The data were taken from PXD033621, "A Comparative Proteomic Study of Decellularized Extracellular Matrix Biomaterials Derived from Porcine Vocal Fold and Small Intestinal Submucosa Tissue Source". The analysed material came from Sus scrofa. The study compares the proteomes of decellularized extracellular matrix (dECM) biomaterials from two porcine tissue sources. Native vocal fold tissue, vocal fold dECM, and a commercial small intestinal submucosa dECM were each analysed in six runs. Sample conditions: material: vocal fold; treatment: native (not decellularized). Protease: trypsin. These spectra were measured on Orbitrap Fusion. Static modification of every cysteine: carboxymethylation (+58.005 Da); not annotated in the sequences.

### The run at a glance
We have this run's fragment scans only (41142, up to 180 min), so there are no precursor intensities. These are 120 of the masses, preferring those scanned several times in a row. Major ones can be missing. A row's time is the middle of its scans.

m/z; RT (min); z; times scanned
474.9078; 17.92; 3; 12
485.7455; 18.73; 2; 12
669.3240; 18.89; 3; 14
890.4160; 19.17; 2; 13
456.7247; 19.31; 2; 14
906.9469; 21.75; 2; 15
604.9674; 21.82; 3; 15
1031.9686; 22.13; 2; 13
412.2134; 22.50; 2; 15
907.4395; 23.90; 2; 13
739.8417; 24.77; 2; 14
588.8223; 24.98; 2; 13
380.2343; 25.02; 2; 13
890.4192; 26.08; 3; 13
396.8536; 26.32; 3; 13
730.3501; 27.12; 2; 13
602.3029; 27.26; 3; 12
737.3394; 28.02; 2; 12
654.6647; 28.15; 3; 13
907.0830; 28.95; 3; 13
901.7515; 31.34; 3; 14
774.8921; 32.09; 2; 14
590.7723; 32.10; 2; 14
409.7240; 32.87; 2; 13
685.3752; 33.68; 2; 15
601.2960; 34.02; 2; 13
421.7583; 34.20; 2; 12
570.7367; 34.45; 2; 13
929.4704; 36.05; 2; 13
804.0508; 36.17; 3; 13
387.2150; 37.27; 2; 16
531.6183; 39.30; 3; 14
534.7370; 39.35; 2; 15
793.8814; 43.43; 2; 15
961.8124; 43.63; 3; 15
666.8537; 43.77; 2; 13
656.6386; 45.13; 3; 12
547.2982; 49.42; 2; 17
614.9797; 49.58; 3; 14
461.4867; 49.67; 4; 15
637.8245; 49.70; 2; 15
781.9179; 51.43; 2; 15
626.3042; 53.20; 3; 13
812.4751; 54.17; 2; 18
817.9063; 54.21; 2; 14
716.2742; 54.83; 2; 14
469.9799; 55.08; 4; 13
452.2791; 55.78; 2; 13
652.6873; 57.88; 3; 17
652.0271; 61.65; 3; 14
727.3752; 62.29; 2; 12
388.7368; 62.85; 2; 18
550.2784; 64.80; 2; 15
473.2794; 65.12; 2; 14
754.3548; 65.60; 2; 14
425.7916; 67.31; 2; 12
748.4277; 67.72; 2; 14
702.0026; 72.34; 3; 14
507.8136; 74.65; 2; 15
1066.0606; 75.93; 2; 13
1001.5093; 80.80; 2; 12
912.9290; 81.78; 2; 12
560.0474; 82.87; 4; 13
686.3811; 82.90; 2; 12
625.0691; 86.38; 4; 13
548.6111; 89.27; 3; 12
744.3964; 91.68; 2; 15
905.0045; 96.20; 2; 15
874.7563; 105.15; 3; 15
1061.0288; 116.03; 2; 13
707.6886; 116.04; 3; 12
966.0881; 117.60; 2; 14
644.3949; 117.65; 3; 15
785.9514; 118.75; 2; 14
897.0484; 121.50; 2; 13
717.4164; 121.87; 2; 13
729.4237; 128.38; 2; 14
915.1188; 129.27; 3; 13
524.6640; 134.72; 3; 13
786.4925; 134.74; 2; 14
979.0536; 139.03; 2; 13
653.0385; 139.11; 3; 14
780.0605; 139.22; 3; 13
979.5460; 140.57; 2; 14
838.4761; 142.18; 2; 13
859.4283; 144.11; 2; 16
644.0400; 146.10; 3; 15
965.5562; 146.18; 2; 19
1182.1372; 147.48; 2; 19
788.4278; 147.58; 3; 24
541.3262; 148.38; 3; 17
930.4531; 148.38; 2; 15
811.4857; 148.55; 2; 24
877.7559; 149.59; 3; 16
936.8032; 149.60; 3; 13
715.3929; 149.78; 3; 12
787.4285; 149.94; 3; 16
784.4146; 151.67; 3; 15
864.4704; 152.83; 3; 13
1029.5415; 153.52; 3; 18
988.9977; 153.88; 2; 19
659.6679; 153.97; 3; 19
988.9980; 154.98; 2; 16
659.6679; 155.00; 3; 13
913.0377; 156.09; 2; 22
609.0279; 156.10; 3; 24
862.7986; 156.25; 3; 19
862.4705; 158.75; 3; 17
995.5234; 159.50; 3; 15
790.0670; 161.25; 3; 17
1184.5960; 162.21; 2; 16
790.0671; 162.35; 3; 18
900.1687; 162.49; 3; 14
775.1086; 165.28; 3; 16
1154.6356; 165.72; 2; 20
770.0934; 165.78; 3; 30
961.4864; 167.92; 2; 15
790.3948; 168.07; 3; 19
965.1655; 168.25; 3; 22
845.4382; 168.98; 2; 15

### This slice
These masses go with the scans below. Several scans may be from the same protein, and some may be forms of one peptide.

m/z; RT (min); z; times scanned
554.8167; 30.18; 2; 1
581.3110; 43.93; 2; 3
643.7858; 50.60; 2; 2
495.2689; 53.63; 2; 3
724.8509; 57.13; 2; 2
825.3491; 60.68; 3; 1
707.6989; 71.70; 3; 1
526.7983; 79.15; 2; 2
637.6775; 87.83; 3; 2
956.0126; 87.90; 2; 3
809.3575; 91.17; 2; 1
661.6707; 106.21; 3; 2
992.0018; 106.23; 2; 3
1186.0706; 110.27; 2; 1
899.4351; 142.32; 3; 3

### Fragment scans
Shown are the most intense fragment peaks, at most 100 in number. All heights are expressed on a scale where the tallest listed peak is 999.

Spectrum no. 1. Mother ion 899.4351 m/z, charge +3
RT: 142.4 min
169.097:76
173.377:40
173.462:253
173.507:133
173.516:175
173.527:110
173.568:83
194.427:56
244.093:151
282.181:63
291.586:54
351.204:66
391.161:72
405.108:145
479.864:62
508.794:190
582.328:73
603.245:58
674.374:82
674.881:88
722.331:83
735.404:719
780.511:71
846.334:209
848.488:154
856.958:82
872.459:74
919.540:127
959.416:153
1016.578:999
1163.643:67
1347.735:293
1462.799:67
Shortlist: {"DQCLEAGALFQDPSFPALPSSLGFK": "90%"}
What each peak is: 169.097 -> internal-PA; 244.093 -> b2; 282.181 -> internal-PAL; 351.204 -> y3; 391.161 -> internal-FQD; 405.108 -> b3; 508.794 -> y10 2+; 582.328 -> y11 2+; 674.374 -> y13 2+; 674.881 -> y13 2+ isotope; 735.404 -> y7; 846.334 -> b8; 848.488 -> y8; 959.416 -> b9; 1016.578 -> y10; 1163.643 -> y11; 1347.735 -> y13

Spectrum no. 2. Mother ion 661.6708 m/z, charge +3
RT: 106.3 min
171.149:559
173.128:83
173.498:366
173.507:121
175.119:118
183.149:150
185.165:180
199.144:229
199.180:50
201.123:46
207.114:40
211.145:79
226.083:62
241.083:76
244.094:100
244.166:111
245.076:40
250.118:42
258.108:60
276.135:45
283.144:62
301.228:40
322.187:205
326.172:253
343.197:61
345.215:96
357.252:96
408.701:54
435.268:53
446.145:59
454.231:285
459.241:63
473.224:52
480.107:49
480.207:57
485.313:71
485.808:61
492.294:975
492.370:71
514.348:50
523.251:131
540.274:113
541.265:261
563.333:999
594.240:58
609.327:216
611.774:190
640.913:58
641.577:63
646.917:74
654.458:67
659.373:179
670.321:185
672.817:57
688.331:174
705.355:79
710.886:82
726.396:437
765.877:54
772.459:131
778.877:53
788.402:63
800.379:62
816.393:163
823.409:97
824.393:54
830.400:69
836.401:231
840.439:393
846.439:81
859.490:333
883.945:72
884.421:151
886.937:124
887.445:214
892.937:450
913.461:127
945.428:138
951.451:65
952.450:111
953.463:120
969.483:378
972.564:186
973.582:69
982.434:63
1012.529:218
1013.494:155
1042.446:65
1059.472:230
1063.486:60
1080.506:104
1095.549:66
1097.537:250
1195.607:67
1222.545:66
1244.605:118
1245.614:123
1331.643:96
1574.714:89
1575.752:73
Shortlist: {"VVPLDQSFQENYAGIFR": "99%"}
What each peak is: 171.149 -> a2; 175.119 -> y1; 183.149 -> internal-PL-CO; 199.144 -> b2; 211.145 -> internal-PL; 244.094 -> internal-DQ; 258.108 -> internal-QE; 276.135 -> internal-FQ; 322.187 -> y2; 326.172 -> internal-PLD; 435.268 -> y3; 454.231 -> internal-PLDQ; 492.294 -> y4; 540.274 -> y9-H2O 2+; 541.265 -> internal-PLDQS; 563.333 -> y5; 688.331 -> internal-PLDQSF; 726.396 -> y6; 823.409 -> y7-NH3; 840.439 -> y7; 883.945 -> y15-H2O 2+; 884.421 -> y15-NH3 2+; 892.937 -> y15 2+; 951.451 -> y8-H2O; 952.450 -> y8-NH3; 969.483 -> y8; 1080.506 -> y9-NH3; 1097.537 -> y9; 1244.605 -> y10; 1245.614 -> y10 isotope; 1331.643 -> y11; 1574.714 -> y13

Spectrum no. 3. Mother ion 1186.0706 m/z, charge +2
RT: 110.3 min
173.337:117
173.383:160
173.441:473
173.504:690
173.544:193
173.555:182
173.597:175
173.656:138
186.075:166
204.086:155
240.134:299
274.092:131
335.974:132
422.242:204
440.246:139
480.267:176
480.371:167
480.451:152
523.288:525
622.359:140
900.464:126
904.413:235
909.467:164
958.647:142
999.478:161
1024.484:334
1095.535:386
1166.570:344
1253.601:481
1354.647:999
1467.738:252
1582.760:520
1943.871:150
Shortlist: {"GSLLGCSIDITSAADSEAVTFQK": "99%"}
What each peak is: 240.134 -> b3-H2O; 422.242 -> y3; 523.288 -> y4; 622.359 -> y5; 904.413 -> b9; 909.467 -> y8; 999.478 -> b10-H2O; 1024.484 -> y9; 1095.535 -> y10; 1166.570 -> y11; 1253.601 -> y12; 1354.647 -> y13; 1467.738 -> y14; 1582.760 -> y15; 1943.871 -> y18

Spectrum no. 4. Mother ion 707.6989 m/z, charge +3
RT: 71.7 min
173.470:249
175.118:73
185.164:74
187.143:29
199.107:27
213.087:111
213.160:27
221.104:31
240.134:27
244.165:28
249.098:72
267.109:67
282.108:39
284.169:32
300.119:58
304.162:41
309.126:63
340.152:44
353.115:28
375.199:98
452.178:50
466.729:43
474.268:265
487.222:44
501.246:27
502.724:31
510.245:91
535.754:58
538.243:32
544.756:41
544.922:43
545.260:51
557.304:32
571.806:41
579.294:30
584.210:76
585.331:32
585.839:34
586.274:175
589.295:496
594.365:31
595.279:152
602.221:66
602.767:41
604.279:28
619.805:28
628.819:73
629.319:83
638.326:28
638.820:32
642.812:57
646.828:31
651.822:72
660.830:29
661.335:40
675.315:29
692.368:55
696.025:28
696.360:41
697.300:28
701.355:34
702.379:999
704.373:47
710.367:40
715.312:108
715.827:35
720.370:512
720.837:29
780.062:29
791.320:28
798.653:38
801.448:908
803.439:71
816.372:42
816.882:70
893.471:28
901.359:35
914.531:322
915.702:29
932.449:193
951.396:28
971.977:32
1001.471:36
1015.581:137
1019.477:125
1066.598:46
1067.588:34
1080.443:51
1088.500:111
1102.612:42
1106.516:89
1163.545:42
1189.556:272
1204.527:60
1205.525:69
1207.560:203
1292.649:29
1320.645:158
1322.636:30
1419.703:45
Shortlist: {"IRAESYPDSSTLVIDVAER": "99%"}
What each peak is: 175.118 -> y1; 185.164 -> internal-LV-CO; 213.087 -> internal-PD; 213.160 -> internal-LV; 282.108 -> internal-PDS-H2O; 300.119 -> internal-PDS; 304.162 -> y2; 375.199 -> y3; 466.729 -> b8 2+; 474.268 -> y4; 510.245 -> b9 2+; 544.756 -> b10-H2O 2+; 545.260 -> b10-H2O 2+ isotope; 557.304 -> b5; 589.295 -> y5; 595.279 -> b11-H2O 2+; 604.279 -> b11 2+; 651.822 -> b12-H2O 2+; 660.830 -> b12 2+; 661.335 -> b12 2+ isotope; 692.368 -> y13-H2O 2+; 702.379 -> y6; 710.367 -> b13 2+; 720.370 -> b6; 801.448 -> y7; 914.531 -> y8; 932.449 -> b8; 1001.471 -> b9-H2O; 1015.581 -> y9; 1019.477 -> b9; 1088.500 -> b10-H2O; 1102.612 -> y10; 1106.516 -> b10; 1189.556 -> b11-H2O; 1207.560 -> b11; 1292.649 -> a12; 1320.645 -> b12; 1419.703 -> b13

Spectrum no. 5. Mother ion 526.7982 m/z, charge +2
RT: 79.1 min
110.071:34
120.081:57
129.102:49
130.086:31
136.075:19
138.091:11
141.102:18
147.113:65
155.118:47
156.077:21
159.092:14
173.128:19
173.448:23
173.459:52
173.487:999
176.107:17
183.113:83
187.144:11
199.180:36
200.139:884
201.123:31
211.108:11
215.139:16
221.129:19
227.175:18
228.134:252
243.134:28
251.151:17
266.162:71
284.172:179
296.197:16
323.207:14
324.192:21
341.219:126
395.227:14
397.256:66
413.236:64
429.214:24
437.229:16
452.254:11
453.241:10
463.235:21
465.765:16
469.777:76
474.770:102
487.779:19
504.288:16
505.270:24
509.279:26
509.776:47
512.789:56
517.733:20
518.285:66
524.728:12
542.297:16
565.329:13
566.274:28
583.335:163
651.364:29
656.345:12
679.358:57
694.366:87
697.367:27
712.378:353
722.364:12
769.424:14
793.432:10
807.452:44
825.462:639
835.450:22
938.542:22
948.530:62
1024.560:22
Shortlist: {"NLLEWLHK": "99%"}
What each peak is: 110.071 -> imm(H); 129.102 -> y1-H2O; 130.086 -> y1-NH3; 147.113 -> y1; 159.092 -> imm(W); 199.180 -> internal-LL-CO; 200.139 -> a2; 211.108 -> b2-NH3; 215.139 -> internal-LE-CO; 227.175 -> internal-LL; 228.134 -> b2; 243.134 -> internal-LE; 251.151 -> internal-LH; 266.162 -> y2-H2O; 284.172 -> y2; 323.207 -> b3-H2O; 324.192 -> b3-NH3; 341.219 -> b3; 397.256 -> y3; 413.236 -> y6 2+; 429.214 -> internal-LEW; 437.229 -> internal-WLH; 452.254 -> b4-H2O; 469.777 -> y7 2+; 518.285 -> prec-NH3 2+; 542.297 -> internal-LLEW; 565.329 -> y4-H2O; 566.274 -> internal-EWLH; 583.335 -> y4; 656.345 -> b5; 694.366 -> y5-H2O; 712.378 -> y5; 769.424 -> b6; 807.452 -> y6-H2O; 825.462 -> y6; 938.542 -> y7

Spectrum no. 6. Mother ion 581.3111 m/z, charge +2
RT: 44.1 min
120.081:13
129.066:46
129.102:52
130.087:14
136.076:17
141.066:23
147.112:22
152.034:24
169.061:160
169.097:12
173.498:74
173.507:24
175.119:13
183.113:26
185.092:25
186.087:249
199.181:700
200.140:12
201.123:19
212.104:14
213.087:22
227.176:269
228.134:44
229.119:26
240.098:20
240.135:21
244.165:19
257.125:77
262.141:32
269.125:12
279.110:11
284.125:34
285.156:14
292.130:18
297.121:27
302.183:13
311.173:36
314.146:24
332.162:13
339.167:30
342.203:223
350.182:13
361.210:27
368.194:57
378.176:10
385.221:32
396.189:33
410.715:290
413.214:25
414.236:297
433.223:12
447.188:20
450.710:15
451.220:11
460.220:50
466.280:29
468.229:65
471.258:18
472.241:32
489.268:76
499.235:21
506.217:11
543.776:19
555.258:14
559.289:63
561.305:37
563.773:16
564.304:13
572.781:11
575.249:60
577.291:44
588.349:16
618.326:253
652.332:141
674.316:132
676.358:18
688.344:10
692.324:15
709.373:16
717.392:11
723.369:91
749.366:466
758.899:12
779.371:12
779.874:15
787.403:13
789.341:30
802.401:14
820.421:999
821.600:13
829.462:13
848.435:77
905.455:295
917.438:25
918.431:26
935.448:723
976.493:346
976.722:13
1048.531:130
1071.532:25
Shortlist: {"ILDPAYQVDK": "99%"}
What each peak is: 129.102 -> y1-H2O; 130.087 -> y1-NH3; 136.076 -> imm(Y); 147.112 -> y1; 169.097 -> internal-PA; 185.092 -> internal-DP-CO; 199.181 -> a2; 200.140 -> internal-QV-CO; 201.123 -> internal-LD-CO; 213.087 -> internal-DP; 227.176 -> b2; 228.134 -> internal-QV; 229.119 -> internal-LD; 262.141 -> y2; 284.125 -> internal-DPA; 292.130 -> internal-YQ; 332.162 -> internal-PAY; 342.203 -> b3; 361.210 -> y3; 410.715 -> y7 2+; 447.188 -> internal-DPAY; 460.220 -> internal-PAYQ; 468.229 -> y8 2+; 471.258 -> y4-H2O; 472.241 -> y4-NH3; 489.268 -> y4; 559.289 -> internal-PAYQV; 652.332 -> y5; 674.316 -> internal-PAYQVD; 723.369 -> y6; 820.421 -> y7; 917.438 -> y8-H2O; 918.431 -> y8-NH3; 935.448 -> y8; 1048.531 -> y9
Probably co-isolated: GQAGVM[+15.9949]GFPGPK (2+, m/z 581.29): 186.087 -> b2; 244.165 -> y2; 257.125 -> b3; 314.146 -> b4; 413.214 -> b5; 749.366 -> y7; 848.435 -> y8; 905.455 -> y9; 976.493 -> y10

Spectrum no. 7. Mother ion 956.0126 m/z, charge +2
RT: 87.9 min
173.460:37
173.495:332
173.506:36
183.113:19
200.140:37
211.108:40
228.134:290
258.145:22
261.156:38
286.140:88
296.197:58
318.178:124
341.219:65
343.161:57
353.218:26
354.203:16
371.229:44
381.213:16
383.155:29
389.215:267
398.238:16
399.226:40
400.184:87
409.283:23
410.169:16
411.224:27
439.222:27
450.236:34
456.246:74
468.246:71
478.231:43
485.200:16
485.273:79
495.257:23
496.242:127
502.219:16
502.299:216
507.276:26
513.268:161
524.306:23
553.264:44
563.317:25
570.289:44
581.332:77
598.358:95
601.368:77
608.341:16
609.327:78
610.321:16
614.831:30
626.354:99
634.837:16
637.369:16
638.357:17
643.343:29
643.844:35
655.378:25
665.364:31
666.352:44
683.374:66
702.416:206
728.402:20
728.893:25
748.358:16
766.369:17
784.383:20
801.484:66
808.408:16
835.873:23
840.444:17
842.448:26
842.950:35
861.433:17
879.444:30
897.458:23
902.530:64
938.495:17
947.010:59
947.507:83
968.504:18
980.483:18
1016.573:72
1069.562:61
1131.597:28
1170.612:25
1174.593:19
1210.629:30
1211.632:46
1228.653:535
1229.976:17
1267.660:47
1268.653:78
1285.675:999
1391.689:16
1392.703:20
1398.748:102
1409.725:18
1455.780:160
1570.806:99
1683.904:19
Shortlist: {"INLDGLGPDNTVTVIAGNK": "98%"}
What each peak is: 200.140 -> a2; 211.108 -> b2-NH3; 228.134 -> b2; 261.156 -> y2; 286.140 -> internal-LDG; 318.178 -> y3; 341.219 -> b3; 343.161 -> internal-NLD; 389.215 -> y4; 399.226 -> internal-LDGL; 400.184 -> internal-NLDG; 439.222 -> b4-NH3; 456.246 -> b4; 485.273 -> y5-NH3; 495.257 -> b5-H2O; 496.242 -> b5-NH3; 502.299 -> y5; 513.268 -> b5; 598.358 -> a6; 601.368 -> y6; 608.341 -> b6-H2O; 609.327 -> b6-NH3; 614.831 -> y12 2+; 626.354 -> b6; 643.343 -> y13 2+; 643.844 -> y13 2+ isotope; 655.378 -> a7; 665.364 -> b7-H2O; 666.352 -> b7-NH3; 683.374 -> b7; 702.416 -> y7; 728.402 -> y15 2+; 801.484 -> y8; 842.448 -> y17 2+; 842.950 -> y17 2+ isotope; 902.530 -> y9; 947.010 -> prec-H2O 2+; 947.507 -> prec-NH3 2+; 1016.573 -> y10; 1131.597 -> y11; 1211.632 -> y12-NH3; 1228.653 -> y12; 1267.660 -> y13-H2O; 1268.653 -> y13-NH3; 1285.675 -> y13; 1392.703 -> b14-NH3; 1398.748 -> y14; 1409.725 -> b14; 1455.780 -> y15; 1570.806 -> y16; 1683.904 -> y17

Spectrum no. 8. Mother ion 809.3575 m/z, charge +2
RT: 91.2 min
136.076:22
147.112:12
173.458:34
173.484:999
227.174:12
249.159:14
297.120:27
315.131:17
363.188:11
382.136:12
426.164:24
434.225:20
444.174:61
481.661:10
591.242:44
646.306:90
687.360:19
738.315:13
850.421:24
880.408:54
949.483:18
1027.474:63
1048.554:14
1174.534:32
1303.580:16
Shortlist: {"[+27.9949]-TGQEFFAYPDASEK": "80%", "T[+27.9949]GQEFFAYPDASEK": "5%"}
The site of the modification is ambiguous.
What each peak is, assuming the first: 136.076 -> imm(Y); 147.112 -> y1; 297.120 -> b3-H2O; 315.131 -> b3; 363.188 -> y3; 426.164 -> b4-H2O; 434.225 -> y4; 444.174 -> b4; 591.242 -> b5; 646.306 -> y6; 738.315 -> b6; 880.408 -> y8; 1027.474 -> y9; 1174.534 -> y10; 1303.580 -> y11

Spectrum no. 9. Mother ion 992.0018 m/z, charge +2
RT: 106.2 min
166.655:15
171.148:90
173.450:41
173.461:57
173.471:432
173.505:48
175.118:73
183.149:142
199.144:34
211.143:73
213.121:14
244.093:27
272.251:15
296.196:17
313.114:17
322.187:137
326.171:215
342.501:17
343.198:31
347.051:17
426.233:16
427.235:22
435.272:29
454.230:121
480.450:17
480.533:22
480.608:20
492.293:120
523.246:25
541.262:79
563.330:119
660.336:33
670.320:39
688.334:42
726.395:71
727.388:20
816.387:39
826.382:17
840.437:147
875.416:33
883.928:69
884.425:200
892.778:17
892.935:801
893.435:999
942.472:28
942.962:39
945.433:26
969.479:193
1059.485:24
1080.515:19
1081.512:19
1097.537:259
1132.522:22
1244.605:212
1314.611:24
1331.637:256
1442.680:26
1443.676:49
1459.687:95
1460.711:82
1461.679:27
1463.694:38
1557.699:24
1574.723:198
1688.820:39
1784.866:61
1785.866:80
Same neutral mass as scan 2, at another charge and at about the same time. Recurring here: that scan's y6, y7, y8, y9, y10, y11, y13 and y15 2+.
Shortlist: {"VVPLDQSFQENYAGIFR": "99%"}
What each peak is: 171.148 -> a2; 175.118 -> y1; 183.149 -> internal-PL-CO; 199.144 -> b2; 211.143 -> internal-PL; 244.093 -> internal-DQ; 296.196 -> b3; 322.187 -> y2; 326.171 -> internal-PLD; 435.272 -> y3; 454.230 -> internal-PLDQ; 492.293 -> y4; 541.262 -> internal-PLDQS; 563.330 -> y5; 688.334 -> internal-PLDQSF; 726.395 -> y6; 840.437 -> y7; 883.928 -> y15-H2O 2+; 884.425 -> y15-NH3 2+; 892.935 -> y15 2+; 893.435 -> y15 2+ isotope; 942.472 -> y16 2+; 969.479 -> y8; 1080.515 -> y9-NH3; 1081.512 -> y9-NH3 isotope; 1097.537 -> y9; 1244.605 -> y10; 1314.611 -> y11-NH3; 1331.637 -> y11; 1442.680 -> y12-NH3; 1459.687 -> y12; 1557.699 -> y13-NH3; 1574.723 -> y13; 1784.866 -> y15; 1785.866 -> y15 isotope

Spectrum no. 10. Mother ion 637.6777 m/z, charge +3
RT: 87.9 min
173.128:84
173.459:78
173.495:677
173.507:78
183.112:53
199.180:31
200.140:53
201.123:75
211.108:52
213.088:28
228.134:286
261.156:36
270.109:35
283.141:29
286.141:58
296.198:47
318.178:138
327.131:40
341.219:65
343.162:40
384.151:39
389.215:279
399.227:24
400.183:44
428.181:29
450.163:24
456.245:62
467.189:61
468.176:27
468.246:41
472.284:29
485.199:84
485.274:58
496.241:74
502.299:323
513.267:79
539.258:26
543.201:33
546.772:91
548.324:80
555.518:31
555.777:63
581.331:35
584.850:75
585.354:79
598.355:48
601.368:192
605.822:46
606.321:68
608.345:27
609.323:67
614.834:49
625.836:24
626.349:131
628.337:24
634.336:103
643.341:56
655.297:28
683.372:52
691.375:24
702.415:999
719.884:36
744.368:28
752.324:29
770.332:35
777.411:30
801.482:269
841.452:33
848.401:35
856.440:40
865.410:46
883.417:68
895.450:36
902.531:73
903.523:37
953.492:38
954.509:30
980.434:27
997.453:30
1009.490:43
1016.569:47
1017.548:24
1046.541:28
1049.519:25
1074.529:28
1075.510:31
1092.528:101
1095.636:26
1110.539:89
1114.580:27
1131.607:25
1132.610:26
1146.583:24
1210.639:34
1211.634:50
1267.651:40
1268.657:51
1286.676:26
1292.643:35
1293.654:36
Same neutral mass as scan 7, at another charge and at about the same time. Recurring here: scan 7's y6, y7, y8, y9, y10, y11, y12 2+ and y13 2+.
Shortlist: {"INLDGLGPDNTVTVIAGNK": "99%"}
What each peak is: 173.128 -> internal-TV-CO; 183.112 -> internal-TV-H2O; 200.140 -> a2; 201.123 -> internal-TV; 211.108 -> b2-NH3; 213.088 -> internal-PD; 228.134 -> b2; 261.156 -> y2; 270.109 -> internal-GPD; 286.141 -> internal-LDG; 318.178 -> y3; 327.131 -> internal-PDN; 341.219 -> b3; 343.162 -> internal-NLD; 384.151 -> internal-GPDN; 389.215 -> y4; 399.227 -> internal-LDGL; 400.183 -> internal-NLDG; 428.181 -> internal-PDNT; 456.245 -> b4; 485.274 -> y5-NH3; 496.241 -> b5-NH3; 502.299 -> y5; 513.267 -> b5; 598.355 -> a6; 601.368 -> y6; 605.822 -> y12-H2O 2+; 606.321 -> y12-NH3 2+; 608.345 -> b6-H2O; 609.323 -> b6-NH3; 614.834 -> y12 2+; 626.349 -> b6; 634.336 -> y13-H2O 2+; 643.341 -> y13 2+; 683.372 -> b7; 691.375 -> y14-NH3 2+; 702.415 -> y7; 719.884 -> y15-NH3 2+; 801.482 -> y8; 895.450 -> b9; 902.531 -> y9; 1009.490 -> b10; 1016.569 -> y10; 1092.528 -> b11-H2O; 1110.539 -> b11; 1114.580 -> y11-NH3; 1131.607 -> y11; 1132.610 -> y11 isotope; 1210.639 -> y12-H2O; 1211.634 -> y12-NH3; 1267.651 -> y13-H2O; 1268.657 -> y13-NH3; 1292.643 -> b13-H2O; 1293.654 -> b13-H2O isotope

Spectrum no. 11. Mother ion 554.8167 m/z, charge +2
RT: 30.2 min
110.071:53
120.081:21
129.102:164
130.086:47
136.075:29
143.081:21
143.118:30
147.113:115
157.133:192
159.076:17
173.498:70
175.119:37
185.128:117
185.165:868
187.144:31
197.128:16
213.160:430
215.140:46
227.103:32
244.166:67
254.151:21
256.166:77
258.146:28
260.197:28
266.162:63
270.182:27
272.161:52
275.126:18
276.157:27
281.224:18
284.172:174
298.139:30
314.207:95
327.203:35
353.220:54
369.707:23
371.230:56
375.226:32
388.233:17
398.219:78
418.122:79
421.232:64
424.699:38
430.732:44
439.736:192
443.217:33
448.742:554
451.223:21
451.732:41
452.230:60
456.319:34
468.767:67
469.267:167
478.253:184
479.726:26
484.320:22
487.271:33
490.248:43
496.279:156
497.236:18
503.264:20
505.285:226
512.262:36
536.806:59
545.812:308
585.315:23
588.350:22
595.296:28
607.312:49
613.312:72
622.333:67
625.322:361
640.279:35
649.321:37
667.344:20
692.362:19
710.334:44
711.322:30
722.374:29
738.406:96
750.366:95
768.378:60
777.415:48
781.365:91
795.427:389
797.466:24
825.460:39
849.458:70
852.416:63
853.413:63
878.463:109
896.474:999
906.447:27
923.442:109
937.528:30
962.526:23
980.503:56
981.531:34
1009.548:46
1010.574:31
Shortlist: {"VLTGLFGHHK": "99%"}
What each peak is: 110.071 -> imm(H); 120.081 -> imm(F); 129.102 -> y1-H2O; 130.086 -> y1-NH3; 147.113 -> y1; 159.076 -> internal-TG; 185.165 -> a2; 187.144 -> internal-LT-CO; 197.128 -> internal-LT-H2O; 213.160 -> b2; 215.140 -> internal-LT; 254.151 -> internal-LTG-H2O; 266.162 -> y2-H2O; 272.161 -> internal-LTG; 275.126 -> internal-HH; 284.172 -> y2; 314.207 -> b3; 353.220 -> b4-H2O; 369.707 -> y6 2+; 371.230 -> b4; 398.219 -> y7 2+; 421.232 -> y3; 439.736 -> y8-H2O 2+; 448.742 -> y8 2+; 478.253 -> y4; 496.279 -> y9-H2O 2+; 505.285 -> y9 2+; 545.812 -> prec-H2O 2+; 625.322 -> y5; 738.406 -> y6; 795.427 -> y7; 797.466 -> a8; 825.460 -> b8; 878.463 -> y8-H2O; 896.474 -> y8; 962.526 -> b9

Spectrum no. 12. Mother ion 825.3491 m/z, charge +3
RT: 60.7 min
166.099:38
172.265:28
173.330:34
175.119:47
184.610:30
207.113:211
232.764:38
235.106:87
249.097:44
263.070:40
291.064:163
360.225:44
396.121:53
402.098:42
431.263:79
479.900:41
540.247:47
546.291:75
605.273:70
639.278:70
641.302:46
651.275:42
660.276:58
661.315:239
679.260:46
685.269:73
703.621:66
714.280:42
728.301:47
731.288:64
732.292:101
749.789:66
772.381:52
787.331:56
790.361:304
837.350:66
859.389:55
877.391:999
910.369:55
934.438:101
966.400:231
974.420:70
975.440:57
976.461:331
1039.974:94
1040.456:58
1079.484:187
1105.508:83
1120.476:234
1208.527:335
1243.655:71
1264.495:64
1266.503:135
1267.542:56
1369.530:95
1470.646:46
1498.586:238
Shortlist: {"AYCGERVELECEVSEDDANVK": "99%"}
What each peak is: 207.113 -> a2; 235.106 -> b2; 263.070 -> internal-EC-CO; 291.064 -> internal-EC; 360.225 -> y3; 396.121 -> b3; 431.263 -> y4; 540.247 -> b9 2+; 546.291 -> y5; 661.315 -> y6; 685.269 -> b11 2+; 749.789 -> b12 2+; 790.361 -> y7; 837.350 -> b7; 859.389 -> y8-H2O; 877.391 -> y8; 966.400 -> b8; 976.461 -> y9; 1039.974 -> y18 2+; 1079.484 -> b9; 1105.508 -> y10; 1120.476 -> y19 2+; 1208.527 -> b10; 1266.503 -> y11; 1369.530 -> b11; 1498.586 -> b12

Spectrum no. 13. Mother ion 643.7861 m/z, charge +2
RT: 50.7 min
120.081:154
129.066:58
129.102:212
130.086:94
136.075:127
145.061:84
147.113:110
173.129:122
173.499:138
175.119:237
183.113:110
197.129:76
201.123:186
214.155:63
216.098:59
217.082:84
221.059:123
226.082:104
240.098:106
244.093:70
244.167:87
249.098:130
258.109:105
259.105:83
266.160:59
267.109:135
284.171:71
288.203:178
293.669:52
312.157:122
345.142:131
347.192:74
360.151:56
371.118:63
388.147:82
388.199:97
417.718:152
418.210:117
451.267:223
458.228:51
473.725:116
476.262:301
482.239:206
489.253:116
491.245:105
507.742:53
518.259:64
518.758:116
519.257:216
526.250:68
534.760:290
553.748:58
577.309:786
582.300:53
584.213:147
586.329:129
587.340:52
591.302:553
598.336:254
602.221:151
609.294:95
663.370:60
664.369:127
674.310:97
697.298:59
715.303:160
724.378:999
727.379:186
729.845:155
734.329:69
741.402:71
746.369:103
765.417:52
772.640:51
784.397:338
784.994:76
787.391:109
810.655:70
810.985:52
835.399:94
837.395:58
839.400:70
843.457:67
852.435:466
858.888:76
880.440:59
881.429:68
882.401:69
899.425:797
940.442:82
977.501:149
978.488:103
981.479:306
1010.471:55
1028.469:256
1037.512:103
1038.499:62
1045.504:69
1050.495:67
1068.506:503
Shortlist: unidentified

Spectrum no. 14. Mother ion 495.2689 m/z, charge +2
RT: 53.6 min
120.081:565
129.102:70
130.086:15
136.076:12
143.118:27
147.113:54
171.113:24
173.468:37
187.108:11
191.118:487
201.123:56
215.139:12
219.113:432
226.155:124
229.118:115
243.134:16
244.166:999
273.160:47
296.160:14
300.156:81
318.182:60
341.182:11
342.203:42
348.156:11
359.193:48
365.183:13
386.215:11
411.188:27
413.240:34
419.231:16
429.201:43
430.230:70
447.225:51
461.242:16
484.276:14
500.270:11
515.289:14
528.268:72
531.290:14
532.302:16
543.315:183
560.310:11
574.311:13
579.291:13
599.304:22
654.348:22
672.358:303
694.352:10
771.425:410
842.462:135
Shortlist: {"FAVELADPK": "99%"}
What each peak is: 120.081 -> imm(F); 129.102 -> y1-H2O; 130.086 -> y1-NH3; 143.118 -> internal-AV-CO; 147.113 -> y1; 171.113 -> internal-AV; 191.118 -> a2; 201.123 -> internal-VE-CO; 215.139 -> internal-EL-CO; 219.113 -> b2; 226.155 -> y2-H2O; 229.118 -> internal-VE; 243.134 -> internal-EL; 244.166 -> y2; 300.156 -> internal-AVE; 318.182 -> b3; 341.182 -> y3-H2O; 342.203 -> internal-VEL; 359.193 -> y3; 386.215 -> y7 2+; 413.240 -> internal-AVEL; 419.231 -> a4; 429.201 -> internal-ELAD; 430.230 -> y4; 447.225 -> b4; 543.315 -> y5; 560.310 -> b5; 654.348 -> y6-H2O; 672.358 -> y6; 771.425 -> y7; 842.462 -> y8

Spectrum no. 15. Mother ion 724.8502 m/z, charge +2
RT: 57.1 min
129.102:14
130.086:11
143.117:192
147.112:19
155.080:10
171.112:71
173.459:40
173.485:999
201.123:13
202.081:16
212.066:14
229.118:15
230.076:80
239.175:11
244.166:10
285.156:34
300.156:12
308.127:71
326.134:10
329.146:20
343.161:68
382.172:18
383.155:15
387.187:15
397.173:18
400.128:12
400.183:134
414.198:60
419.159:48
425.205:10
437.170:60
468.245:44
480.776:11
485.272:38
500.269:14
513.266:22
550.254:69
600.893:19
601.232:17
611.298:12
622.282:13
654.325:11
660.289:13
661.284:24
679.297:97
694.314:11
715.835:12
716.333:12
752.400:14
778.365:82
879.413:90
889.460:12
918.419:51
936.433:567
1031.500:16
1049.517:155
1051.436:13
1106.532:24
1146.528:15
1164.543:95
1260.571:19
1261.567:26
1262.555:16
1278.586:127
Shortlist: {"AVNDLGTVEIECK": "99%"}
What each peak is: 129.102 -> y1-H2O; 130.086 -> y1-NH3; 143.117 -> a2; 147.112 -> y1; 171.112 -> b2; 201.123 -> internal-TV; 202.081 -> internal-ND-CO; 229.118 -> internal-DL; 230.076 -> internal-ND; 285.156 -> b3; 308.127 -> y2; 329.146 -> internal-VND; 343.161 -> internal-NDL; 382.172 -> b4-H2O; 383.155 -> b4-NH3; 387.187 -> internal-DLGT; 400.183 -> b4; 419.159 -> y3-H2O; 437.170 -> y3; 485.272 -> a5; 513.266 -> b5; 550.254 -> y4; 661.284 -> y5-H2O; 679.297 -> y5; 716.333 -> prec-NH3 2+; 752.400 -> b8-H2O; 778.365 -> y6; 879.413 -> y7; 918.419 -> y8-H2O; 936.433 -> y8; 1031.500 -> y9-H2O; 1049.517 -> y9; 1146.528 -> y10-H2O; 1164.543 -> y10; 1260.571 -> y11-H2O; 1261.567 -> y11-NH3; 1278.586 -> y11

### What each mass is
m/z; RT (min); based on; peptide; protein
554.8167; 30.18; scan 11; VLTGLFGHHK; ZG16B
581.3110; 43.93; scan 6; ILDPAYQVDK; MYBPC1
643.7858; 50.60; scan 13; unlabelled; -
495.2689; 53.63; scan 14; FAVELADPK; MYBPC1
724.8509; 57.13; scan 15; AVNDLGTVEIECK; MYBPC1
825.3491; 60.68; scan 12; AYCGERVELECEVSEDDANVK; MYBPC1
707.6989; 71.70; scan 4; IRAESYPDSSTLVIDVAER; MYBPC1
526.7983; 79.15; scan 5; NLLEWLHK; Carboxymethylenebutenolidase homolog (A0A480VUT1)
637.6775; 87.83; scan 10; INLDGLGPDNTVTVIAGNK; MYBPC1
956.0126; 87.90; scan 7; INLDGLGPDNTVTVIAGNK; MYBPC1
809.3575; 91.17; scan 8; [+27.9949]-TGQEFFAYPDASEK (site uncertain); ZG16B
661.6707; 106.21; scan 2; VVPLDQSFQENYAGIFR; Calpain-2 catalytic subunit (A0A8D1V4E1)
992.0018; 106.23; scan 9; VVPLDQSFQENYAGIFR; Calpain-2 catalytic subunit (A0A8D1V4E1)
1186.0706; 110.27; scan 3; GSLLGCSIDITSAADSEAVTFQK; Calpain-2 catalytic subunit (A0A8D1V4E1)
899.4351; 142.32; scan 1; DQCLEAGALFQDPSFPALPSSLGFK; Calpain-2 catalytic subunit (A0A8D1V4E1)

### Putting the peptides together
- Scans 1, 2, 3 and 9: 3 peptides of Calpain-2 catalytic subunit (A0A8D1V4E1). These scans cover residues 226-250, 313-329 and 424-446 of its 889 residues.
- Scans 4, 6, 7, 10, 12, 14 and 15: 6 peptides of Myosin-binding protein C, slow-type (MYBPC1, A0A4X1T308). These scans cover residues 332-341, 347-355, 428-448, 599-617, 648-666 and 1196-1208 of its 1233 residues.
- Scans 8 and 11: 2 peptides of Zymogen granule protein 16B (ZG16B, A0A4X1VVM5). These scans cover residues 115-138 of its 169 residues.